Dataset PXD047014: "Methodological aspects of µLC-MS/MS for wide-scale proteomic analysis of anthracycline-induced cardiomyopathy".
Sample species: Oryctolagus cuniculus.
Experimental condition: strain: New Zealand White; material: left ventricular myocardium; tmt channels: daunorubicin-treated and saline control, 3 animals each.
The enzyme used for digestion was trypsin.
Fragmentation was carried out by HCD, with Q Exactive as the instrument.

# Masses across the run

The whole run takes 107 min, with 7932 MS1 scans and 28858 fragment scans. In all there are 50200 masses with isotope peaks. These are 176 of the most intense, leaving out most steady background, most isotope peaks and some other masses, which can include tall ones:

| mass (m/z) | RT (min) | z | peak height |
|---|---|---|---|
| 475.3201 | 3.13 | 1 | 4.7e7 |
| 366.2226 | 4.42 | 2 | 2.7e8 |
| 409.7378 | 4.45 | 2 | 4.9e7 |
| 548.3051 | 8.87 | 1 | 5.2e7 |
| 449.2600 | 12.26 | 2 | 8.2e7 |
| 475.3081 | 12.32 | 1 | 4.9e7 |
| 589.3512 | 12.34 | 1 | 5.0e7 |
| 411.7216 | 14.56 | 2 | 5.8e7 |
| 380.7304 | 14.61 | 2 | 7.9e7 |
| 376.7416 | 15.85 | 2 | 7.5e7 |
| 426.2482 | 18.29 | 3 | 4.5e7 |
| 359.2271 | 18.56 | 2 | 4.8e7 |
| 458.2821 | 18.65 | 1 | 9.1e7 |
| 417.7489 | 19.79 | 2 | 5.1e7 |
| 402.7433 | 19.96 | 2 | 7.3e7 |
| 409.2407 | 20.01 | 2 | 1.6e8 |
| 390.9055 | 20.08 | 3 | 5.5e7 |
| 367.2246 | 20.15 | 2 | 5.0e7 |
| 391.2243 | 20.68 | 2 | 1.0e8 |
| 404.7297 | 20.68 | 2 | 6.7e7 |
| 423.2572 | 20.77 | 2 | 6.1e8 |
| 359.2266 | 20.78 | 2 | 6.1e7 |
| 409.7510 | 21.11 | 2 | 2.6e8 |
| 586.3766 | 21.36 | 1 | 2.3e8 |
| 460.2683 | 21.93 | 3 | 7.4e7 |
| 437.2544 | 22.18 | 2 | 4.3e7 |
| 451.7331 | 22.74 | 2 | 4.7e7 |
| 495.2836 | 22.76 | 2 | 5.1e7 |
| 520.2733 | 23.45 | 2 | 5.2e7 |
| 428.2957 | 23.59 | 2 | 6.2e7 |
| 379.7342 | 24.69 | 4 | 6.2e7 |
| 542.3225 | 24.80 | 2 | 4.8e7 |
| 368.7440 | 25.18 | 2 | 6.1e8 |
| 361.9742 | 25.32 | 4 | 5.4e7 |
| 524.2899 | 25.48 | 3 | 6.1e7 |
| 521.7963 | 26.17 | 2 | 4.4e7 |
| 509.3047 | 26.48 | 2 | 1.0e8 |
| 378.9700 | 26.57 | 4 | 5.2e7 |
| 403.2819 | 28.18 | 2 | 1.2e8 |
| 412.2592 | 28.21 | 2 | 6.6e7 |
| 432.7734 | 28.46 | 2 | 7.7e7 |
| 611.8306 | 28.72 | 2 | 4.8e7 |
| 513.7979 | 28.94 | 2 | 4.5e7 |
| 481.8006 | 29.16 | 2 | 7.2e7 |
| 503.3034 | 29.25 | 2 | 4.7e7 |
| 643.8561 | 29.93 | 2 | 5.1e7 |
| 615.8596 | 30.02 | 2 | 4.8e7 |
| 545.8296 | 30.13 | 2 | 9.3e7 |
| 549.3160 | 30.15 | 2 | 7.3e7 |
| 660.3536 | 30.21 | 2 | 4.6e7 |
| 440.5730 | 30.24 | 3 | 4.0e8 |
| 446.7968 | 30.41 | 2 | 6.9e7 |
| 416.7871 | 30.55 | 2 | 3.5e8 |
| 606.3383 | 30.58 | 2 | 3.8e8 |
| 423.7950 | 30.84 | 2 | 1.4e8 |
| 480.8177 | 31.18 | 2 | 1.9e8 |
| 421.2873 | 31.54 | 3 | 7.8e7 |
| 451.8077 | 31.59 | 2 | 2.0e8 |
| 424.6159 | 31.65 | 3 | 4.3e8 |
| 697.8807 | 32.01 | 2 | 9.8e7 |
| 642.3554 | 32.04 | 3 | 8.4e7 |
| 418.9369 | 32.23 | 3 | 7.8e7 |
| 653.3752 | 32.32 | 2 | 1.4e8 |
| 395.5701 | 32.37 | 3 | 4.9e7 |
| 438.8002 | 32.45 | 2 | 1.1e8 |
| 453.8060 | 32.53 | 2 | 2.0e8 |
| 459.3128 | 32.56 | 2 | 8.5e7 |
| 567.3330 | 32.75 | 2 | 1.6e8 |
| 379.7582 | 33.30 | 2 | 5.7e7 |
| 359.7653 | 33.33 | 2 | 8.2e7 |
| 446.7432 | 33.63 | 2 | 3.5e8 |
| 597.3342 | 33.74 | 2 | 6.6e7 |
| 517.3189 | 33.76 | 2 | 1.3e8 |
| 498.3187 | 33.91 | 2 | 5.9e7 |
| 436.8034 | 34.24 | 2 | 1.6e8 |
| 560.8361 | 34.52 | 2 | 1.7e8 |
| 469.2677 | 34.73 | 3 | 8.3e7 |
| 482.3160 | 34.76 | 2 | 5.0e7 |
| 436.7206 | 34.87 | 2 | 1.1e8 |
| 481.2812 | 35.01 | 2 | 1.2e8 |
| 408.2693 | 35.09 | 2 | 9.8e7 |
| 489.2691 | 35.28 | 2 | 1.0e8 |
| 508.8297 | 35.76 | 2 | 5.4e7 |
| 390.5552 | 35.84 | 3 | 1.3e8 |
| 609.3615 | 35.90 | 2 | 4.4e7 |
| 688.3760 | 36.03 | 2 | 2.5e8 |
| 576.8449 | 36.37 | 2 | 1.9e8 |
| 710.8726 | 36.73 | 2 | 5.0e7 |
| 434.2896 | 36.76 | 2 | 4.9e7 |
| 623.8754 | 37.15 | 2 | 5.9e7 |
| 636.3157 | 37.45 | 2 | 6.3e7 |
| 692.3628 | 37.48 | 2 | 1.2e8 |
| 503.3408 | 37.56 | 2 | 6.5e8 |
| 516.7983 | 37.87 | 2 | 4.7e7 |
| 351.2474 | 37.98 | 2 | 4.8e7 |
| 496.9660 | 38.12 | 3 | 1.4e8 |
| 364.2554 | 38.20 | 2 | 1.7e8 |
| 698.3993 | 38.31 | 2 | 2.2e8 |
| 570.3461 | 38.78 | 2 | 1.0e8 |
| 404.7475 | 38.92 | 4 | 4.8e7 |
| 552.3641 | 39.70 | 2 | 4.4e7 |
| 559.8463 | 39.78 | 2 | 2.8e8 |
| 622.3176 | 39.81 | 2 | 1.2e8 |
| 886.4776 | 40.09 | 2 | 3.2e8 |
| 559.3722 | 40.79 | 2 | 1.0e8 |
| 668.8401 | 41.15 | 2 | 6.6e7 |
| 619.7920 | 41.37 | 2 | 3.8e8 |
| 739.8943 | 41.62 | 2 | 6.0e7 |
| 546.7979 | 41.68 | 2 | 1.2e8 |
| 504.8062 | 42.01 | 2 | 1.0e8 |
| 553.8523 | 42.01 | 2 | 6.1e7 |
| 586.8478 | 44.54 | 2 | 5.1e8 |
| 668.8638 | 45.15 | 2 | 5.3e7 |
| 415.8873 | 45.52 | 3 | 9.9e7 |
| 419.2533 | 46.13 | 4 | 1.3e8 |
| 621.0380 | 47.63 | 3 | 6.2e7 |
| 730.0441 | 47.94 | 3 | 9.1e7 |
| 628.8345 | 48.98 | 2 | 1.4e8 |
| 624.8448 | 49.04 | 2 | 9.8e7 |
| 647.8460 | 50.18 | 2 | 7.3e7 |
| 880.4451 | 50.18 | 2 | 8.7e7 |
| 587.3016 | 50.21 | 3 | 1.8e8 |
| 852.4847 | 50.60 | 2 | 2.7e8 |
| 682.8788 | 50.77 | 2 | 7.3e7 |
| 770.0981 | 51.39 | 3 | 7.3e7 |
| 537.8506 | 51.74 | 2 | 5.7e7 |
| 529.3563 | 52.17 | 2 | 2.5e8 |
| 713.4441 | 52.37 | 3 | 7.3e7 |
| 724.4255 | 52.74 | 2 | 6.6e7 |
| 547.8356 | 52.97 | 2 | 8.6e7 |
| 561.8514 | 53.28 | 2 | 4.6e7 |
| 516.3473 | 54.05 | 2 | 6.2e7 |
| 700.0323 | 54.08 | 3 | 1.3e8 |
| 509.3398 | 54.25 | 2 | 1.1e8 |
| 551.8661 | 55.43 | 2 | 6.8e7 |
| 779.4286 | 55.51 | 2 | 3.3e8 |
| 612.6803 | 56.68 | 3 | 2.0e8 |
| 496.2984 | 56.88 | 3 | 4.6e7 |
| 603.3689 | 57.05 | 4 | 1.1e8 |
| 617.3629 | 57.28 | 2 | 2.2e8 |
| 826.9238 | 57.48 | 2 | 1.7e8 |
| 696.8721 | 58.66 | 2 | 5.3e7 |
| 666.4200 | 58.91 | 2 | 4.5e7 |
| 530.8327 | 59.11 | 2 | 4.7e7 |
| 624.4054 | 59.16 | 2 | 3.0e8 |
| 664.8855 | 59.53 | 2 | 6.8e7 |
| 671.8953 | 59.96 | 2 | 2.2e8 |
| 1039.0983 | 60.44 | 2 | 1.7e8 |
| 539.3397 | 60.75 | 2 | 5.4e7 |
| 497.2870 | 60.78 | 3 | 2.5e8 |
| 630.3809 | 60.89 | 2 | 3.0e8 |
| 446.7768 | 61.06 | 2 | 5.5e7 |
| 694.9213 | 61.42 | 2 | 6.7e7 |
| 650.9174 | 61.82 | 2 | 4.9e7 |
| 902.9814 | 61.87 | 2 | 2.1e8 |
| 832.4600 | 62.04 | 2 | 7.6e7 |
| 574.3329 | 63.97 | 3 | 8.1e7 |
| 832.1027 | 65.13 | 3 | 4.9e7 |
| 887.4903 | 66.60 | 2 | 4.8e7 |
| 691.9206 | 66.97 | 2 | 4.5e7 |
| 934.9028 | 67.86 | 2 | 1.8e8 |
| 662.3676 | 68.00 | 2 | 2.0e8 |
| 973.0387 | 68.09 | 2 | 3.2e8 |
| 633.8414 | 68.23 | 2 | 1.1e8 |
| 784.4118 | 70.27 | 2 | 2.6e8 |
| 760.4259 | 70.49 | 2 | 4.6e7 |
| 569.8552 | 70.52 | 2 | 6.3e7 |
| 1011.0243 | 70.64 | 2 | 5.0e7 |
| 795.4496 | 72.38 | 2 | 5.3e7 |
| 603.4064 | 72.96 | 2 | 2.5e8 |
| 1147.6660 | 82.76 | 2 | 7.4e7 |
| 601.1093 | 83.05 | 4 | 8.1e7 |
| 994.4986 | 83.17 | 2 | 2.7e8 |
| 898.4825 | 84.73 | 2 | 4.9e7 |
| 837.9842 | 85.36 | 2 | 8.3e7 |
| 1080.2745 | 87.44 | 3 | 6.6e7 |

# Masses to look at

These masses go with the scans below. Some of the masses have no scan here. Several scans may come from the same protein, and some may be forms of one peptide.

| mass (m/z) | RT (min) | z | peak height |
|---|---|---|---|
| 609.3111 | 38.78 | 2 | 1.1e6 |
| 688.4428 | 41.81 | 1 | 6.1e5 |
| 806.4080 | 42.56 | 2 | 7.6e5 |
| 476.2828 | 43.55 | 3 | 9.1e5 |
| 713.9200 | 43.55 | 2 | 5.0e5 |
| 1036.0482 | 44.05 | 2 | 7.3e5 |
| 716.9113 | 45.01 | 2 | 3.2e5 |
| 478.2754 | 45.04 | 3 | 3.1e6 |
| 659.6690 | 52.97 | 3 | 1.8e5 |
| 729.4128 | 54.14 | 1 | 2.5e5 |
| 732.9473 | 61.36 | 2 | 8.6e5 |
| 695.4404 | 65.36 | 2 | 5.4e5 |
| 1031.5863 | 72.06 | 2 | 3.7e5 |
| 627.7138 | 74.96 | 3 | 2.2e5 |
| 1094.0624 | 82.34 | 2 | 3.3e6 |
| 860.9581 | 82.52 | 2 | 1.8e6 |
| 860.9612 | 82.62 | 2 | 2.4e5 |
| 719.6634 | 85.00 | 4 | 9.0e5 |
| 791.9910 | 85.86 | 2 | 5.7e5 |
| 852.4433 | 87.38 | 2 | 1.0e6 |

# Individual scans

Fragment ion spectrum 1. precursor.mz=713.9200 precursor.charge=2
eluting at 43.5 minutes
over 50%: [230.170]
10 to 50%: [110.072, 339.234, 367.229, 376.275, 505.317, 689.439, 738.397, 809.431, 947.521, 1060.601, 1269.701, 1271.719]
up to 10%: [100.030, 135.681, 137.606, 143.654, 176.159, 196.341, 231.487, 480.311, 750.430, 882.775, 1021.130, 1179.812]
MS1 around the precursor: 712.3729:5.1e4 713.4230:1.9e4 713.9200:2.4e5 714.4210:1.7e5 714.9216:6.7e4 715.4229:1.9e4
Candidate: (+229.16)-HIEEAIEK(+229.16), confident
From: Glutamine synthetase (GLUL, G1SW00)
Peak labels: immonium H at 110.072, tag ion at 230.170, a1+ at 339.234, b1+ at 367.229, y1+ at 376.275, b2+ at 480.311, y2+ at 505.317, y4+ at 689.439, b4+ at 738.397, b5+ at 809.431, y6+ at 947.521, y7+ at 1060.601

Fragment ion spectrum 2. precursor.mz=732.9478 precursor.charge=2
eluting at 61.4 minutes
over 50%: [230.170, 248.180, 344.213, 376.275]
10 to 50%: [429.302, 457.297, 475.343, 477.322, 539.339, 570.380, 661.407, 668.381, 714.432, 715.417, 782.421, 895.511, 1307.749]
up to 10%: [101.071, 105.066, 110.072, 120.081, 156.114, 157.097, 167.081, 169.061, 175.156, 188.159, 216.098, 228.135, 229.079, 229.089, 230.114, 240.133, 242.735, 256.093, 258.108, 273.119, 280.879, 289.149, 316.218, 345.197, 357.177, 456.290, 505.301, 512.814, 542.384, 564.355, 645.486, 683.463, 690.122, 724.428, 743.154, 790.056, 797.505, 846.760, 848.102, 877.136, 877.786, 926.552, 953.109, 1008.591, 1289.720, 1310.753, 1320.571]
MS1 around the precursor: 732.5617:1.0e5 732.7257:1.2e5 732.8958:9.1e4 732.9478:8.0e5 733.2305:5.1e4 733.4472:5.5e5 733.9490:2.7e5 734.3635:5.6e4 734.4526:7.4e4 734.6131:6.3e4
Candidate: (+229.16)-NIILNEYK(+229.16), confident
From: Polyribonucleotide nucleotidyltransferase 1, mitochondrial (PNPT1, G1SRY1)
Peak labels: int(LN) at 228.135, tag ion at 230.170, a1+ at 316.218, b1+ at 344.213, int(LNE) at 357.177, y1+ at 376.275, a2+ at 429.302, b2+ at 457.297, y2+ at 539.339, a3+ at 542.384, b3+ at 570.380, y3+ at 668.381, b4+ at 683.463, precursor-NH3++ at 724.428, y4+ at 782.421, b5+ at 797.505, y5+ at 895.511, b6+ at 926.552, y6+ at 1008.591

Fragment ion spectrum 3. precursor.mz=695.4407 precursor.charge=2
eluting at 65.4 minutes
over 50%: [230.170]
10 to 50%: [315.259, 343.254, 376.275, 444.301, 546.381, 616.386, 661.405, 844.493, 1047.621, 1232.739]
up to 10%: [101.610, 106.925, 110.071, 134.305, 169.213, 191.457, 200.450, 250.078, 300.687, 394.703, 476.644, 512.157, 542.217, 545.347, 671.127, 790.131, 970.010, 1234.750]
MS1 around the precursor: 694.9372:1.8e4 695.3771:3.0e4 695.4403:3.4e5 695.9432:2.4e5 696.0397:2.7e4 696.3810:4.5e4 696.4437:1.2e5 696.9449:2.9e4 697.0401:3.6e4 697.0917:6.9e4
Candidate: (+229.16)-ITTAIN(+0.98)GIK(+229.16), confident
From: Polyribonucleotide nucleotidyltransferase 1, mitochondrial (PNPT1, G1SRY1)
Peak labels: tag ion at 230.170, a1+ at 315.259, b1+ at 343.254, y1+ at 376.275, b2+ at 444.301, b3+ at 545.347, y3+ at 546.381, b4+ at 616.386, y4+ at 661.405, b6+ at 844.493, y8+ at 1047.621

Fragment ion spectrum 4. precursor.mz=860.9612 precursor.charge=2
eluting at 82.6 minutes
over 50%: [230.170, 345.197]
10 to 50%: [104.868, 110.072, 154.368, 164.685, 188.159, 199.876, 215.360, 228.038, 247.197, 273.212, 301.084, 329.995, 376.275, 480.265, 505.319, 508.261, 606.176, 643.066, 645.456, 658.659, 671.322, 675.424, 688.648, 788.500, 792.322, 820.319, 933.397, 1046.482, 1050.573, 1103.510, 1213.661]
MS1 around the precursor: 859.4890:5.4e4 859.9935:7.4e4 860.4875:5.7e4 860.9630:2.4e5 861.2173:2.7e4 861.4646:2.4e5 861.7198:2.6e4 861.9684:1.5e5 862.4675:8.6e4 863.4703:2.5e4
Candidate: (+229.16)-DYYC(+45.99)ILGIEK(+229.16), confident
From: DnaJ heat shock protein family (Hsp40) member B4 (DNAJB4, G1T3U5)
Peak labels: tag ion at 230.170, b1+ at 345.197, y1+ at 376.275, a2+ at 480.265, y2+ at 505.319, b2+ at 508.261, b3+ at 671.322, y4+ at 675.424, y5+ at 788.500, a4+ at 792.322, b4+ at 820.319, b5+ at 933.397, b6+ at 1046.482, b7+ at 1103.510, y8+ at 1213.661

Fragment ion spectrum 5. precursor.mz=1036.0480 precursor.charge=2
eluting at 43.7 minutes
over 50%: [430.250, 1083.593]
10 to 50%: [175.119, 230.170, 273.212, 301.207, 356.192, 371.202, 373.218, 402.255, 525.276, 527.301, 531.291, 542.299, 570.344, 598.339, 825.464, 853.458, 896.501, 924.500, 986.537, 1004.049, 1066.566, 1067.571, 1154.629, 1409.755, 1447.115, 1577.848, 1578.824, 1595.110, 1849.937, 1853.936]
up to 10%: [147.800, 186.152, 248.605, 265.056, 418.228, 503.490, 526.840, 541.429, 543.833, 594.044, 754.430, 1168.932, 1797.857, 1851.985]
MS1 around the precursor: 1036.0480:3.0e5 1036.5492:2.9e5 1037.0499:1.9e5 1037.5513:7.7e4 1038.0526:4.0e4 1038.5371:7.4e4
Candidate: (+229.16)-AEPAPSAAPPPPAAPM(+15.99)PTR, fairly confident
From: Dihydrolipoyllysine-residue succinyltransferase component of 2-oxoglutarate dehydrogenase complex, mitochondrial (DLST, G1T9T5)
Peak labels: y1+ at 175.119, tag ion at 230.170, a1+ at 273.212, b1+ at 301.207, y3-NH3+ at 356.192, y3+ at 373.218, a2+ at 402.255, b2+ at 430.250, b3+ at 527.301, int(PPPPAA) at 531.291, a4+ at 570.344, b4+ at 598.339, a7+ at 825.464, b7+ at 853.458, a8+ at 896.501, b8+ at 924.500, y10-CH4SO+ at 986.537, precursor-CH4SO++ at 1004.049, y11-CH4SO+ at 1083.593, y12-CH4SO+ at 1154.629, y15-CH4SO+ at 1409.755, y17-CH4SO+ at 1577.848

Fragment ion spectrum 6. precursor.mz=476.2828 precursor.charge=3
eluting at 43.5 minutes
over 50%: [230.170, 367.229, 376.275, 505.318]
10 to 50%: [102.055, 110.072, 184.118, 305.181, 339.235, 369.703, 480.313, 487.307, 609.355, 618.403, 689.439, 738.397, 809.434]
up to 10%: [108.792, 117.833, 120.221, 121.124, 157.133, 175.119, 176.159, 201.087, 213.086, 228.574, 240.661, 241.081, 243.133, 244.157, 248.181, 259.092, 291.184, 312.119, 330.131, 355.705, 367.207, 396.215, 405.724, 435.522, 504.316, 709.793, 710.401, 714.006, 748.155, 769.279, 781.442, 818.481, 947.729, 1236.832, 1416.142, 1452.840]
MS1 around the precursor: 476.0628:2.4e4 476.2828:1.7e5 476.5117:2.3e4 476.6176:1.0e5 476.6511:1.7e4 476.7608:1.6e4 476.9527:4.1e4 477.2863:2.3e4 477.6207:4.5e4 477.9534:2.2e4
The same neutral mass as scan 1, at another charge and at about the same time. The peaks in common include scan 1's b1+, b2+, b4+, b5+, y1+, y2+ and y4+.
Candidate: (+229.16)-HIEEAIEK(+229.16), confident
From: Glutamine synthetase (GLUL, G1SW00)
Peak labels: immonium E at 102.055, immonium H at 110.072, b1++ at 184.118, int(EA) at 201.087, tag ion at 230.170, b2++ at 240.661, int(EE-H2O) at 241.081, int(IE) at 243.133, y2-H2O++ at 244.157, int(EE) at 259.092, b3++ at 305.181, int(EEA-H2O) at 312.119, int(EEA) at 330.131, a1+ at 339.235, b1+ at 367.229, b4++ at 369.703, y1+ at 376.275, b5-H2O++ at 396.215, b2+ at 480.313, y2-H2O+ at 487.307, y2+ at 505.318, b3+ at 609.355, y3+ at 618.403, y4+ at 689.439, a4+ at 710.401, b4+ at 738.397, a5+ at 781.442, b5+ at 809.434, y5+ at 818.481

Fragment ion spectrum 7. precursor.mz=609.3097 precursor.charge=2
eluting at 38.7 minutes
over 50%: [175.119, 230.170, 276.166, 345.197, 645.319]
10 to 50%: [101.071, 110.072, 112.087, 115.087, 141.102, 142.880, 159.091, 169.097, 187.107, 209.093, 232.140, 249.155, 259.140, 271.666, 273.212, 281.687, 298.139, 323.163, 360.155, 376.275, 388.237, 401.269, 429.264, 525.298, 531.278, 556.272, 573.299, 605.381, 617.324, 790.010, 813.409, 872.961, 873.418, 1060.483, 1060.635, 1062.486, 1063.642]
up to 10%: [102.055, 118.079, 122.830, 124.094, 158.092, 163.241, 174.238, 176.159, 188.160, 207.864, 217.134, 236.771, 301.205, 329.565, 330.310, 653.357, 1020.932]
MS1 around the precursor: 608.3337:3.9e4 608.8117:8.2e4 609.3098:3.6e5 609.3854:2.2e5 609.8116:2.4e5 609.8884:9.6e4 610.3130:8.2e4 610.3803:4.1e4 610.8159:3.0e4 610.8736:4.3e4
Candidate: (+229.16)-DWNPAETR, fairly confident
From: Cytochrome P450 2J1 (CYP2J1, P52786)
Peak labels: immonium E at 102.055, immonium R-NH3 at 112.087, y1-NH3+ at 158.092, immonium W at 159.091, y1+ at 175.119, tag ion at 230.170, y2-NH3+ at 259.140, y2+ at 276.166, int(PAE) at 298.139, b1+ at 345.197, b2+ at 531.278, y5-NH3+ at 556.272, y5+ at 573.299, a3+ at 617.324, b3+ at 645.319, b5+ at 813.409, y7+ at 873.418

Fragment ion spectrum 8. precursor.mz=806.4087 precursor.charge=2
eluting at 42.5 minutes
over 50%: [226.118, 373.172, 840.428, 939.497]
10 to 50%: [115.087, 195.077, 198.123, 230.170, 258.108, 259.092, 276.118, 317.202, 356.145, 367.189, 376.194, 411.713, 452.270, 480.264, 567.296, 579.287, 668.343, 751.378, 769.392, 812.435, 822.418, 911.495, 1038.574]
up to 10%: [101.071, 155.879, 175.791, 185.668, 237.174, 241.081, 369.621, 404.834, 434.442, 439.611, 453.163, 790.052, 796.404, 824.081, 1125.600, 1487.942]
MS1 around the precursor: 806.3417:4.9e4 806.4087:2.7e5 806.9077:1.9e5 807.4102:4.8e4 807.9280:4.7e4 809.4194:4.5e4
Candidate: (+229.16)-SYSTTAVVSNPQE, confident
From: Transthyretin (TTR, P07489)
Peak labels: immonium Q at 101.071, int(PQ-CO) at 198.123, int(PQ) at 226.118, tag ion at 230.170, y2-H2O+ at 258.108, y2-NH3+ at 259.092, y2+ at 276.118, b1+ at 317.202, y3-NH3+ at 356.145, y3+ at 373.172, a2+ at 452.270, b2+ at 480.264, b3+ at 567.296, b4+ at 668.343, b5-H2O+ at 751.378, b5+ at 769.392, a6+ at 812.435, b6-H2O+ at 822.418, b6+ at 840.428, b7+ at 939.497, b8+ at 1038.574, b9+ at 1125.600

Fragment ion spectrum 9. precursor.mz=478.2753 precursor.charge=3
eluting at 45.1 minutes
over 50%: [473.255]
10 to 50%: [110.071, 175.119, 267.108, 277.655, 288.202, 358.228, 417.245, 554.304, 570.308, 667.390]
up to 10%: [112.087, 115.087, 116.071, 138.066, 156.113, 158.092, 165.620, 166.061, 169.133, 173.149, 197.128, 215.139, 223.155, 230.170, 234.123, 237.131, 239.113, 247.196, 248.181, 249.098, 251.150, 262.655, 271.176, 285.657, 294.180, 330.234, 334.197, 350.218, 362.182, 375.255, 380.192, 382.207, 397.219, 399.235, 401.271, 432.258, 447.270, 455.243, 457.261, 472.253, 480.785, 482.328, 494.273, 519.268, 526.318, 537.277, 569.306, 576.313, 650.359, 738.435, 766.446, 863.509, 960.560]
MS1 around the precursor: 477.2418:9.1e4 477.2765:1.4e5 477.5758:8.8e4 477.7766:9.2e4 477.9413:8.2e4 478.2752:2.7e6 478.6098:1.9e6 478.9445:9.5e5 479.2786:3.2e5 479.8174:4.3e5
Candidate: (+229.16)-QDPPVIHELR, confident
From: DnaJ heat shock protein family (Hsp40) member B4 (DNAJB4, G1T3U5)
Peak labels: immonium H at 110.071, immonium R-NH3 at 112.087, y1-NH3+ at 158.092, int(PV-CO) at 169.133, y1+ at 175.119, int(PV) at 197.128, int(IH-CO) at 223.155, tag ion at 230.170, int(HE-CO) at 239.113, int(HE-H2O) at 249.098, int(IH) at 251.150, int(HE) at 267.108, y2-NH3+ at 271.176, y4++ at 277.655, y2+ at 288.202, int(PPV) at 294.180, a1+ at 330.234, y5++ at 334.197, int(VIH) at 350.218, b1+ at 358.228, int(IHE-H2O) at 362.182, int(IHE) at 380.192, y3-H2O+ at 399.235, y3+ at 417.245, y7++ at 432.258, int(PVIH) at 447.270, b2-H2O+ at 455.243, b2+ at 473.255, y8++ at 480.785, y4-NH3+ at 537.277, y4+ at 554.304, b3+ at 570.308, int(PVIHE) at 576.313, y5-NH3+ at 650.359, y5+ at 667.390, y7+ at 863.509, y8+ at 960.560

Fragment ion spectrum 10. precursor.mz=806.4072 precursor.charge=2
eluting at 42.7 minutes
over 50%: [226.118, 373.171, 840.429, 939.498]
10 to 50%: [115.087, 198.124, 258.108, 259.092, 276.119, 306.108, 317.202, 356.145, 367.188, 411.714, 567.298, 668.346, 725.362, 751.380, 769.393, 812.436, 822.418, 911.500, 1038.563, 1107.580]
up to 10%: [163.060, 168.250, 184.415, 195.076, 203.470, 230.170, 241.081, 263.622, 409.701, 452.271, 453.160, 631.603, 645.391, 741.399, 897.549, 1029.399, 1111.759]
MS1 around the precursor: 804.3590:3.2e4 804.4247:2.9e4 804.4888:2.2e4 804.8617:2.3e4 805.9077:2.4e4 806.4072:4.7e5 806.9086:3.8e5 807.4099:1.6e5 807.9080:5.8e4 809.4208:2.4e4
The same precursor as scan 8 and at about the same time. The peaks in common include scan 8's b3+, b4+, b5+, b6+, b7+, b8+, y2+ and y3+.
Candidate: (+229.16)-SYSTTAVVSNPQE, confident
From: Transthyretin (TTR, P07489)
Peak labels: int(PQ-CO) at 198.124, int(PQ) at 226.118, tag ion at 230.170, y2-H2O+ at 258.108, y2-NH3+ at 259.092, y2+ at 276.119, b1+ at 317.202, y3-NH3+ at 356.145, y3+ at 373.171, a2+ at 452.271, b3+ at 567.298, b4+ at 668.346, a5+ at 741.399, b5-H2O+ at 751.380, b5+ at 769.393, a6+ at 812.436, b6-H2O+ at 822.418, b6+ at 840.429, a7+ at 911.500, b7+ at 939.498, b8+ at 1038.563, b9-H2O+ at 1107.580

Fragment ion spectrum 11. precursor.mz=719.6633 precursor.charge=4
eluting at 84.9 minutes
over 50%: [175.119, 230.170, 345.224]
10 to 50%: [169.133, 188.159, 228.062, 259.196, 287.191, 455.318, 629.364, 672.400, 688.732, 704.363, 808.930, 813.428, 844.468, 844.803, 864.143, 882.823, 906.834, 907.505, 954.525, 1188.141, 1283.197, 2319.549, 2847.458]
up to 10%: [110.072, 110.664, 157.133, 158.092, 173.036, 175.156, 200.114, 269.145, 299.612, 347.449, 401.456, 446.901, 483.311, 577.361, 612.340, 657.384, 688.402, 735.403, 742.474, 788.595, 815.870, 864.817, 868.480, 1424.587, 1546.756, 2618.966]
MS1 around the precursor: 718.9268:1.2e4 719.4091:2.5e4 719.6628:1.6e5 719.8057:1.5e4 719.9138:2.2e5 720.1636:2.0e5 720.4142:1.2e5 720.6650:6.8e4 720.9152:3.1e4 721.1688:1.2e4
Candidate: (+229.16)-GPVGTGDSK(+229.16)C(+45.99)PLMVK(+229.16)VLDAVR, fairly confident
From: Transthyretin (TTR, P07489)
Peak labels: y1-NH3+ at 158.092, y1+ at 175.119, tag ion at 230.170, a1+ at 259.196, b1+ at 287.191, y3+ at 345.224, a3+ at 455.318, b3+ at 483.311, b9++ at 629.364, y6+ at 672.400, y14+++ at 688.402, y14+++ isotope at 688.732, b15+++ at 735.403, b12++ at 808.930, b7+ at 813.428, b18+++ at 844.468, b18+++ isotope at 844.803

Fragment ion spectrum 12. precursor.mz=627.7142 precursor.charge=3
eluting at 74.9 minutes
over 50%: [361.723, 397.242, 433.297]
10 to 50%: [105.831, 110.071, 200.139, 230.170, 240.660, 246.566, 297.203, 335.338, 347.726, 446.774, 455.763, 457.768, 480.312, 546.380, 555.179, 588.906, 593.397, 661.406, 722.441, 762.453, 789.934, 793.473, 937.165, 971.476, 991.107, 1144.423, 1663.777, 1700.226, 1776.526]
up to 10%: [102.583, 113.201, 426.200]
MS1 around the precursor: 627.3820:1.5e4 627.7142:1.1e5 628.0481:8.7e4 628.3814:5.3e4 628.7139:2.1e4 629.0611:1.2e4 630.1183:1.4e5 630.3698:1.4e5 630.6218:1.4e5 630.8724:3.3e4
Candidate: (+229.16)-LHLEAVNITDLGK(+229.16), confident
From: Interleukin-1 receptor antagonist protein (IL1RN, P26890)
Peak labels: immonium H at 110.071, tag ion at 230.170, b2++ at 240.660, b3++ at 297.203, b4++ at 361.723, b5++ at 397.242, y2+ at 433.297, b6++ at 446.774, b2+ at 480.312, y3+ at 546.380, b3+ at 593.397, y4+ at 661.406, b4+ at 722.441, y5+ at 762.453, b5+ at 793.473

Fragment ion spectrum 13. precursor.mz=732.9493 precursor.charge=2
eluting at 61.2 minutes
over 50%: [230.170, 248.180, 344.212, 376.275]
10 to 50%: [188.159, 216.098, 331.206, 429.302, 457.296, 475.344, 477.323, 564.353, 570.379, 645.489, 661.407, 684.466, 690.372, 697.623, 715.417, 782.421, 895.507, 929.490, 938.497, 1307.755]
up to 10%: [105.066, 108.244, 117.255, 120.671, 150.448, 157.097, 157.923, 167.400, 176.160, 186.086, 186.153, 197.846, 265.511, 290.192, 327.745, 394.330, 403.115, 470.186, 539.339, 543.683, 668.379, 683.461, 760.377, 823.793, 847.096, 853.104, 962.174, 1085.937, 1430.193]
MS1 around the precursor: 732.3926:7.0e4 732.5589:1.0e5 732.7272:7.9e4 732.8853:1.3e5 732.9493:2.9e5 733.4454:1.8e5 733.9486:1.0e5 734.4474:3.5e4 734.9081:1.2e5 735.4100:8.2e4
The same precursor as scan 2 and at about the same time. Recurring here: that scan's b2+, b3+, b4+, y1+, y2+, y3+, y4+ and y5+.
Candidate: (+229.16)-NIILNEYK(+229.16), confident
From: Polyribonucleotide nucleotidyltransferase 1, mitochondrial (PNPT1, G1SRY1)
Peak labels: tag ion at 230.170, b1+ at 344.212, y1+ at 376.275, a2+ at 429.302, b2+ at 457.296, y2+ at 539.339, b3+ at 570.379, y3+ at 668.379, b4+ at 683.461, y4+ at 782.421, y5+ at 895.507

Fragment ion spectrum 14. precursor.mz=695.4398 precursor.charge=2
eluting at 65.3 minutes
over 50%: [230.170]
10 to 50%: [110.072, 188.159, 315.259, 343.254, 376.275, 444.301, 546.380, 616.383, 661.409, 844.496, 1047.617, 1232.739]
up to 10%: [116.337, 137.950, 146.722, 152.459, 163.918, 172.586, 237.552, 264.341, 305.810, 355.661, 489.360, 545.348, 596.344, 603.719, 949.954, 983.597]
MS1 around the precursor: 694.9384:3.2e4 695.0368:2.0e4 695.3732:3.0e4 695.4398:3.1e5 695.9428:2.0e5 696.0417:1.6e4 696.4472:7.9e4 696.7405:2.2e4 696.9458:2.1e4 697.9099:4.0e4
Same precursor as scan 3 and at about the same time. Shared peaks include scan 3's b2+, b3+, b4+, b6+, y1+, y3+, y4+ and y8+.
Candidate: (+229.16)-ITTAIN(+0.98)GIK(+229.16), confident
From: Polyribonucleotide nucleotidyltransferase 1, mitochondrial (PNPT1, G1SRY1)
Peak labels: tag ion at 230.170, a1+ at 315.259, b1+ at 343.254, y1+ at 376.275, b2+ at 444.301, y2+ at 489.360, b3+ at 545.348, y3+ at 546.380, b4+ at 616.383, y4+ at 661.409, b6+ at 844.496, y8+ at 1047.617

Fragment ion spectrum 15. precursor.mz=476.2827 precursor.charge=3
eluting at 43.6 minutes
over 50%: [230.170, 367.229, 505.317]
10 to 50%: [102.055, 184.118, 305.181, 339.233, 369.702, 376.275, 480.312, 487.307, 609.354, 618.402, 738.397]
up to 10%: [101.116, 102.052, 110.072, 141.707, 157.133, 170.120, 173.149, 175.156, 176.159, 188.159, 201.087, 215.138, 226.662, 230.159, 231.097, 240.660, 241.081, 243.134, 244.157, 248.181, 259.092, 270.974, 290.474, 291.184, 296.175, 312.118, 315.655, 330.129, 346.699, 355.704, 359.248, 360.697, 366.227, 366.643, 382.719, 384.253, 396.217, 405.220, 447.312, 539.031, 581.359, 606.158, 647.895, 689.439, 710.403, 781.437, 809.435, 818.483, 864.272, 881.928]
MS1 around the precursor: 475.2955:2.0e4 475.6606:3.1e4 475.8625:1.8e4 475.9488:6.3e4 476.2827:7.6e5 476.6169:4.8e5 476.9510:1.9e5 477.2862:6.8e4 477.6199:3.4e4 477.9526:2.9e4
Same precursor as scan 6 and at about the same time. The peaks in common include scan 6's b4+, b4++, b5+, y1+, y2+, y3+, y4+ and y5+.
Candidate: (+229.16)-HIEEAIEK(+229.16), confident
From: Glutamine synthetase (GLUL, G1SW00)
Peak labels: immonium E at 102.055, immonium H at 110.072, b1++ at 184.118, int(EA) at 201.087, int(IE-CO) at 215.138, tag ion at 230.170, int(EE-CO) at 231.097, b2++ at 240.660, int(EE-H2O) at 241.081, int(IE) at 243.134, y2-H2O++ at 244.157, int(EE) at 259.092, b3-H2O++ at 296.175, b3++ at 305.181, int(EEA-H2O) at 312.118, int(EEA) at 330.129, a1+ at 339.233, y1-NH3+ at 359.248, b4-H2O++ at 360.697, b1+ at 367.229, b4++ at 369.702, y1+ at 376.275, b5-H2O++ at 396.217, b5++ at 405.220, b2+ at 480.312, y2-H2O+ at 487.307, y2+ at 505.317, a3+ at 581.359, b3+ at 609.354, y3+ at 618.402, y4+ at 689.439, a4+ at 710.403, b4+ at 738.397, a5+ at 781.437, b5+ at 809.435, y5+ at 818.483

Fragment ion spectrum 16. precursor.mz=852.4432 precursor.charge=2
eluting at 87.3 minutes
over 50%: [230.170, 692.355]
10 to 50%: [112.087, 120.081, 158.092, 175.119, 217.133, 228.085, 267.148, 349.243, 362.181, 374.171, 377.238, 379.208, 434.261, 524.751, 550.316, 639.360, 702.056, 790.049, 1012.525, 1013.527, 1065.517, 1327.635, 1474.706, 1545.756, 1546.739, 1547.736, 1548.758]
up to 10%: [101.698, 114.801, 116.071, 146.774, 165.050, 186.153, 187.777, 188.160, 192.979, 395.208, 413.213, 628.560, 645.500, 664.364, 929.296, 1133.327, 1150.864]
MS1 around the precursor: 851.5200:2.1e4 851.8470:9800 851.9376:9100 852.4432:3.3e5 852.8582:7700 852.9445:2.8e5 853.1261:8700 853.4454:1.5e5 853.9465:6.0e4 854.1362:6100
Candidate: (+229.16)-FGGSNPFEIFFGR, confident
From: DnaJ heat shock protein family (Hsp40) member B4 (DNAJB4, G1T3U5)
Peak labels: immonium R-NH3 at 112.087, immonium F at 120.081, y1-NH3+ at 158.092, y1+ at 175.119, tag ion at 230.170, a1+ at 349.243, y3-NH3+ at 362.181, int(PFE) at 374.171, b1+ at 377.238, y3+ at 379.208, b2+ at 434.261, y5+ at 639.360, a5+ at 664.364, b5+ at 692.355, y8+ at 1012.525, b8+ at 1065.517, y12+ at 1327.635

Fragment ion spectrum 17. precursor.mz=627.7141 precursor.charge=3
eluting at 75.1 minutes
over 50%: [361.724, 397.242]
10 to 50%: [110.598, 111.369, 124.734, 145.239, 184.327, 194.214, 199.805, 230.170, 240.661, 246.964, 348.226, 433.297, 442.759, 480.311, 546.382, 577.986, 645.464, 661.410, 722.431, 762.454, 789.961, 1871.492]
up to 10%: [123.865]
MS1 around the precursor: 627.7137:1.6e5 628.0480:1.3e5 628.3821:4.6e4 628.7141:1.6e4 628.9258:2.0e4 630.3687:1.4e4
Same precursor as scan 12 and at about the same time. Shared peaks include scan 12's b2+, b2++, b4++, b5++, y2+, y3+, y4+ and y5+.
Candidate: (+229.16)-LHLEAVNITDLGK(+229.16), confident
From: Interleukin-1 receptor antagonist protein (IL1RN, P26890)
Peak labels: tag ion at 230.170, b2++ at 240.661, b4++ at 361.724, b5++ at 397.242, y2+ at 433.297, b2+ at 480.311, y3+ at 546.382, y4+ at 661.410, y5+ at 762.454

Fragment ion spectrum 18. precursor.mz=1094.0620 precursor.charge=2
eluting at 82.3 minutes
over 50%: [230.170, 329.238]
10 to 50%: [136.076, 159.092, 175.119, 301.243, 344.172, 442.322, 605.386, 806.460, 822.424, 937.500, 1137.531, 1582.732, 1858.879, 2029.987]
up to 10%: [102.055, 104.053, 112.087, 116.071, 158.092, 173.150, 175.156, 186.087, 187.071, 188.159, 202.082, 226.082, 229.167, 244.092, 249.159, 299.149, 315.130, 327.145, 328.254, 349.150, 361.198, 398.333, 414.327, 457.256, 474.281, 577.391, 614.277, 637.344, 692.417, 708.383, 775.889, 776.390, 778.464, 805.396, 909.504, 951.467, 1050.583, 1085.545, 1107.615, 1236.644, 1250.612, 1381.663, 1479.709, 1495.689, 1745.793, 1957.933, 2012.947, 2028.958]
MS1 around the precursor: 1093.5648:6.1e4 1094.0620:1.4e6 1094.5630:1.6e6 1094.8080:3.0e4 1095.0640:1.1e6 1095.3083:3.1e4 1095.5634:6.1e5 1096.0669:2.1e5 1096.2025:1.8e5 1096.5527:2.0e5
Candidate: (+229.16)-VLYSNMLGEENAYLWR, confident
From: Solute carrier family 25 member 3 (SLC25A3, A0A5F9D9Z9)
Peak labels: immonium E at 102.055, immonium M at 104.053, immonium R-NH3 at 112.087, immonium Y at 136.076, y1-NH3+ at 158.092, immonium W at 159.092, y1+ at 175.119, int(NA) at 186.087, int(GE) at 187.071, int(SN) at 202.082, int(EN-H2O) at 226.082, tag ion at 230.170, int(EN) at 244.092, a1+ at 301.243, int(ENA) at 315.130, b1+ at 329.238, y2-NH3+ at 344.172, int(NAY) at 349.150, y2+ at 361.198, a2+ at 414.327, b2+ at 442.322, y3-NH3+ at 457.256, y3+ at 474.281, a3+ at 577.391, b3+ at 605.386, y4+ at 637.344, b4+ at 692.417, y5+ at 708.383, a5+ at 778.464, y6-NH3+ at 805.396, b5+ at 806.460, y6+ at 822.424, a6+ at 909.504, b6+ at 937.500, y7+ at 951.467, b7+ at 1050.583, precursor-NH3++ at 1085.545, b8+ at 1107.615, y9+ at 1137.531, b9+ at 1236.644, y10+ at 1250.612, y11+ at 1381.663, y12+ at 1495.689, y13+ at 1582.732, y14+ at 1745.793, y15+ at 1858.879

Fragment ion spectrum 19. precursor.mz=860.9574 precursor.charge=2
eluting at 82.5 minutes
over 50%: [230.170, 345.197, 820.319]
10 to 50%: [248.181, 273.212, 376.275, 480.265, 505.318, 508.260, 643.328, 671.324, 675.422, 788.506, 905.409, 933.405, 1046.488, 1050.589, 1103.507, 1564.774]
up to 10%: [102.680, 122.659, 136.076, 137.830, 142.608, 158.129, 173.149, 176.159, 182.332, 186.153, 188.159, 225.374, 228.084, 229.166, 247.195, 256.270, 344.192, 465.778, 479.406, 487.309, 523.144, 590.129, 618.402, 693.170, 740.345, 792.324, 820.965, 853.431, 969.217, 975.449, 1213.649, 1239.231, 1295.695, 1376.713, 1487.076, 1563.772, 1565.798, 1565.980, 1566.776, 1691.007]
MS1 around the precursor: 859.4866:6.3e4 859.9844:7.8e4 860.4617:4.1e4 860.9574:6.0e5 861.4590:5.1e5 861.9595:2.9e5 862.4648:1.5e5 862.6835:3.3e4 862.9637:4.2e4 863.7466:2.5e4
Same precursor as scan 4 and at about the same time. Recurring here: scan 4's b5+, b6+, b7+, y1+, y2+, y4+, y5+ and y8+.
Candidate: (+229.16)-DYYC(+45.99)ILGIEK(+229.16), confident
From: DnaJ heat shock protein family (Hsp40) member B4 (DNAJB4, G1T3U5)
Peak labels: immonium Y at 136.076, tag ion at 230.170, b1+ at 345.197, y1+ at 376.275, a2+ at 480.265, y2-H2O+ at 487.309, y2+ at 505.318, b2+ at 508.260, y3+ at 618.402, a3+ at 643.328, b3+ at 671.324, y4+ at 675.422, y5+ at 788.506, a4+ at 792.324, b4+ at 820.319, a5+ at 905.409, b5+ at 933.405, b6+ at 1046.488, y7+ at 1050.589, b7+ at 1103.507, y8+ at 1213.649, y9+ at 1376.713

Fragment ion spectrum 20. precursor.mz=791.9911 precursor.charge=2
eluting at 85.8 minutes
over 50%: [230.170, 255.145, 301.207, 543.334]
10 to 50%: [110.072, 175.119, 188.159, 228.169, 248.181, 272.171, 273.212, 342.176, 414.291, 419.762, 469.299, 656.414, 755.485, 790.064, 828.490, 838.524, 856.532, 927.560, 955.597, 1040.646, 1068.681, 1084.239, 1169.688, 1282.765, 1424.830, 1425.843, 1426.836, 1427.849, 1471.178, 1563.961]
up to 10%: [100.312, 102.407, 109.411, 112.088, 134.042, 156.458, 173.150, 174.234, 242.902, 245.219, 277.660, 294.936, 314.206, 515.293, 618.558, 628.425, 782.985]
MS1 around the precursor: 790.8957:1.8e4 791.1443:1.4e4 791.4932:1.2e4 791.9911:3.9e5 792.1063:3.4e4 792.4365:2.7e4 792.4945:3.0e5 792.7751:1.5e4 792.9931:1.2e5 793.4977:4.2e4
Candidate: (+229.16)-ALELVTVLVGSPR, confident
From: Galactokinase (GALK1, G1T8H3)
Peak labels: immonium R-NH3 at 112.088, y1+ at 175.119, tag ion at 230.170, y2-NH3+ at 255.145, y2+ at 272.171, a1+ at 273.212, b1+ at 301.207, int(LVT) at 314.206, y3-NH3+ at 342.176, b2+ at 414.291, y5+ at 515.293, b3+ at 543.334, a4+ at 628.425, b4+ at 656.414, b5+ at 755.485, precursor-H2O++ at 782.985, y8+ at 828.490, b6-H2O+ at 838.524, b6+ at 856.532, y9+ at 927.560, b7+ at 955.597, y10+ at 1040.646, b8+ at 1068.681, y11+ at 1169.688, y12+ at 1282.765

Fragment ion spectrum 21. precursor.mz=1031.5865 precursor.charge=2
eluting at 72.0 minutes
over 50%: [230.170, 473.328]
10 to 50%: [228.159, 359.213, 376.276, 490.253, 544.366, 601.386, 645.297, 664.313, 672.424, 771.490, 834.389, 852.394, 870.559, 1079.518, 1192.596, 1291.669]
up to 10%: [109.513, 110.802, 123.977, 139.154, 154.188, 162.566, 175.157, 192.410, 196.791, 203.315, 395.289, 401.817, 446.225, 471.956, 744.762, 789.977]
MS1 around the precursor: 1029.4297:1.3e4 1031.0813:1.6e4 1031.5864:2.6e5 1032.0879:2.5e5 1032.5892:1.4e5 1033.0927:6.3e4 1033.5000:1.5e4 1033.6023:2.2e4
Candidate: (+229.16)-EMSSSTLNLVVAGAPK(+229.16), confident
From: Polyribonucleotide nucleotidyltransferase 1, mitochondrial (PNPT1, G1SRY1)
Peak labels: tag ion at 230.170, b1+ at 359.213, y1+ at 376.276, y2+ at 473.328, b2+ at 490.253, y3+ at 544.366, y4+ at 601.386, b4+ at 664.313, y5+ at 672.424, y6+ at 771.490, b6-H2O+ at 834.389, b6+ at 852.394, y7+ at 870.559, b8+ at 1079.518, b9+ at 1192.596, b10+ at 1291.669

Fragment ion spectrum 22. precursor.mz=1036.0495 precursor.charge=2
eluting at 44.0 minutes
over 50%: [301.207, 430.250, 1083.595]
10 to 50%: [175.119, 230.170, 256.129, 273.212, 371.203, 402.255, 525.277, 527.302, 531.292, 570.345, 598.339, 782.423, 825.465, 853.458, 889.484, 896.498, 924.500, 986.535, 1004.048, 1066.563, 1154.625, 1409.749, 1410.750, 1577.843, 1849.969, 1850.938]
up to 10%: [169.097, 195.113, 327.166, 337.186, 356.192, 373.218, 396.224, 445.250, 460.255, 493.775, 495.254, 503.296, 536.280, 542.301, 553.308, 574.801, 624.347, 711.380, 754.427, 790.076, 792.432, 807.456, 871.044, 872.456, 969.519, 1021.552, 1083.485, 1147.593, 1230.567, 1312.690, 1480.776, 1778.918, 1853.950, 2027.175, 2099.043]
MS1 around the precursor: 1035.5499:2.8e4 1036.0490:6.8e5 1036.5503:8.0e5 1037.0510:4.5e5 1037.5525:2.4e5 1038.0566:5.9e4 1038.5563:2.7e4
The same precursor as scan 5 and at about the same time. The peaks in common include that scan's b1+, b2+, b3+, b4+, b7+, b8+, y1+ and y3+.
Candidate: (+229.16)-AEPAPSAAPPPPAAPM(+15.99)PTR, confident
From: Dihydrolipoyllysine-residue succinyltransferase component of 2-oxoglutarate dehydrogenase complex, mitochondrial (DLST, G1T9T5)
Peak labels: int(PA) at 169.097, y1+ at 175.119, int(PP) at 195.113, tag ion at 230.170, int(APS) at 256.129, a1+ at 273.212, b1+ at 301.207, int(APSA) at 327.166, int(AAPP) at 337.186, y3-NH3+ at 356.192, y3+ at 373.218, a2+ at 402.255, b2+ at 430.250, int(PPPPA) at 460.255, int(PAPSAA) at 495.254, b3+ at 527.302, int(PPPPAA) at 531.292, y5-CH4SO+ at 553.308, a4+ at 570.345, b4+ at 598.339, y6-CH4SO+ at 624.347, a6+ at 754.427, b6+ at 782.423, y8-CH4SO+ at 792.432, a7+ at 825.465, b7+ at 853.458, y9-CH4SO+ at 889.484, a8+ at 896.498, b8+ at 924.500, y10-CH4SO+ at 986.535, precursor-CH4SO++ at 1004.048, b9+ at 1021.552, y11-CH4SO+ at 1083.595, y11+ at 1147.593, y12-CH4SO+ at 1154.625, y14-CH4SO+ at 1312.690, y15-CH4SO+ at 1409.749, y15-CH4SO+ isotope at 1410.750, y17-CH4SO+ at 1577.843

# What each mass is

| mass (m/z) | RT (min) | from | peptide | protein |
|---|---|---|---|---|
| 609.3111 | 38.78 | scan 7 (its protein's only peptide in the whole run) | (+229.16)-DWNPAETR | CYP2J1 (rests on one peptide) |
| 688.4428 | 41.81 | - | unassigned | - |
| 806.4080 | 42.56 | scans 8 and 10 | (+229.16)-SYSTTAVVSNPQE | TTR |
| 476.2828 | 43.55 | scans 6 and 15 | (+229.16)-HIEEAIEK(+229.16) | GLUL |
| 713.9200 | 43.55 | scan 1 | (+229.16)-HIEEAIEK(+229.16) | GLUL |
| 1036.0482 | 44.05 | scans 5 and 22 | (+229.16)-AEPAPSAAPPPPAAPM(+15.99)PTR | DLST |
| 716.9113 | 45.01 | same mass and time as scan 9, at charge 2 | (+229.16)-QDPPVIHELR | DNAJB4 |
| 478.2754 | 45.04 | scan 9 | (+229.16)-QDPPVIHELR | DNAJB4 |
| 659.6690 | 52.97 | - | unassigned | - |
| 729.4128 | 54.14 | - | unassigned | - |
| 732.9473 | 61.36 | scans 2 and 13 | (+229.16)-NIILNEYK(+229.16) | PNPT1 |
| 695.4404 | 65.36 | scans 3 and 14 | (+229.16)-ITTAIN(+0.98)GIK(+229.16) | PNPT1 |
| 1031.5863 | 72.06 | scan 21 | (+229.16)-EMSSSTLNLVVAGAPK(+229.16) | PNPT1 |
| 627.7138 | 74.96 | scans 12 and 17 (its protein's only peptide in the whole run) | (+229.16)-LHLEAVNITDLGK(+229.16) | IL1RN (rests on one peptide) |
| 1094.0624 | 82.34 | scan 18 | (+229.16)-VLYSNMLGEENAYLWR | SLC25A3 |
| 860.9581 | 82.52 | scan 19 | (+229.16)-DYYC(+45.99)ILGIEK(+229.16) | DNAJB4 |
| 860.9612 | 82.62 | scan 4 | (+229.16)-DYYC(+45.99)ILGIEK(+229.16) | DNAJB4 |
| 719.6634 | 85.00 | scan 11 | (+229.16)-GPVGTGDSK(+229.16)C(+45.99)PLMVK(+229.16)VLDAVR | TTR |
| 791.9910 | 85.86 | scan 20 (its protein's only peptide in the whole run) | (+229.16)-ALELVTVLVGSPR | GALK1 (rests on one peptide) |
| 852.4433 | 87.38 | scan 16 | (+229.16)-FGGSNPFEIFFGR | DNAJB4 |

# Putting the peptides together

- Scans 2, 3, 13, 14 and 21: 3 peptides of Polyribonucleotide nucleotidyltransferase 1, mitochondrial (PNPT1, G1SRY1). These scans cover residues 208-223, 350-357 and 411-419 of its 784 residues.
- Scans 4, 9, 16 and 19: 3 peptides of DnaJ heat shock protein family (Hsp40) member B4 (DNAJB4, G1T3U5). These scans cover residues 4-13, 102-114 and 156-165 of its 337 residues.
- Scans 8, 10 and 11: 2 peptides of Transthyretin (TTR, P07489). These scans cover residues 1-21 and 115-127 of its 127 residues.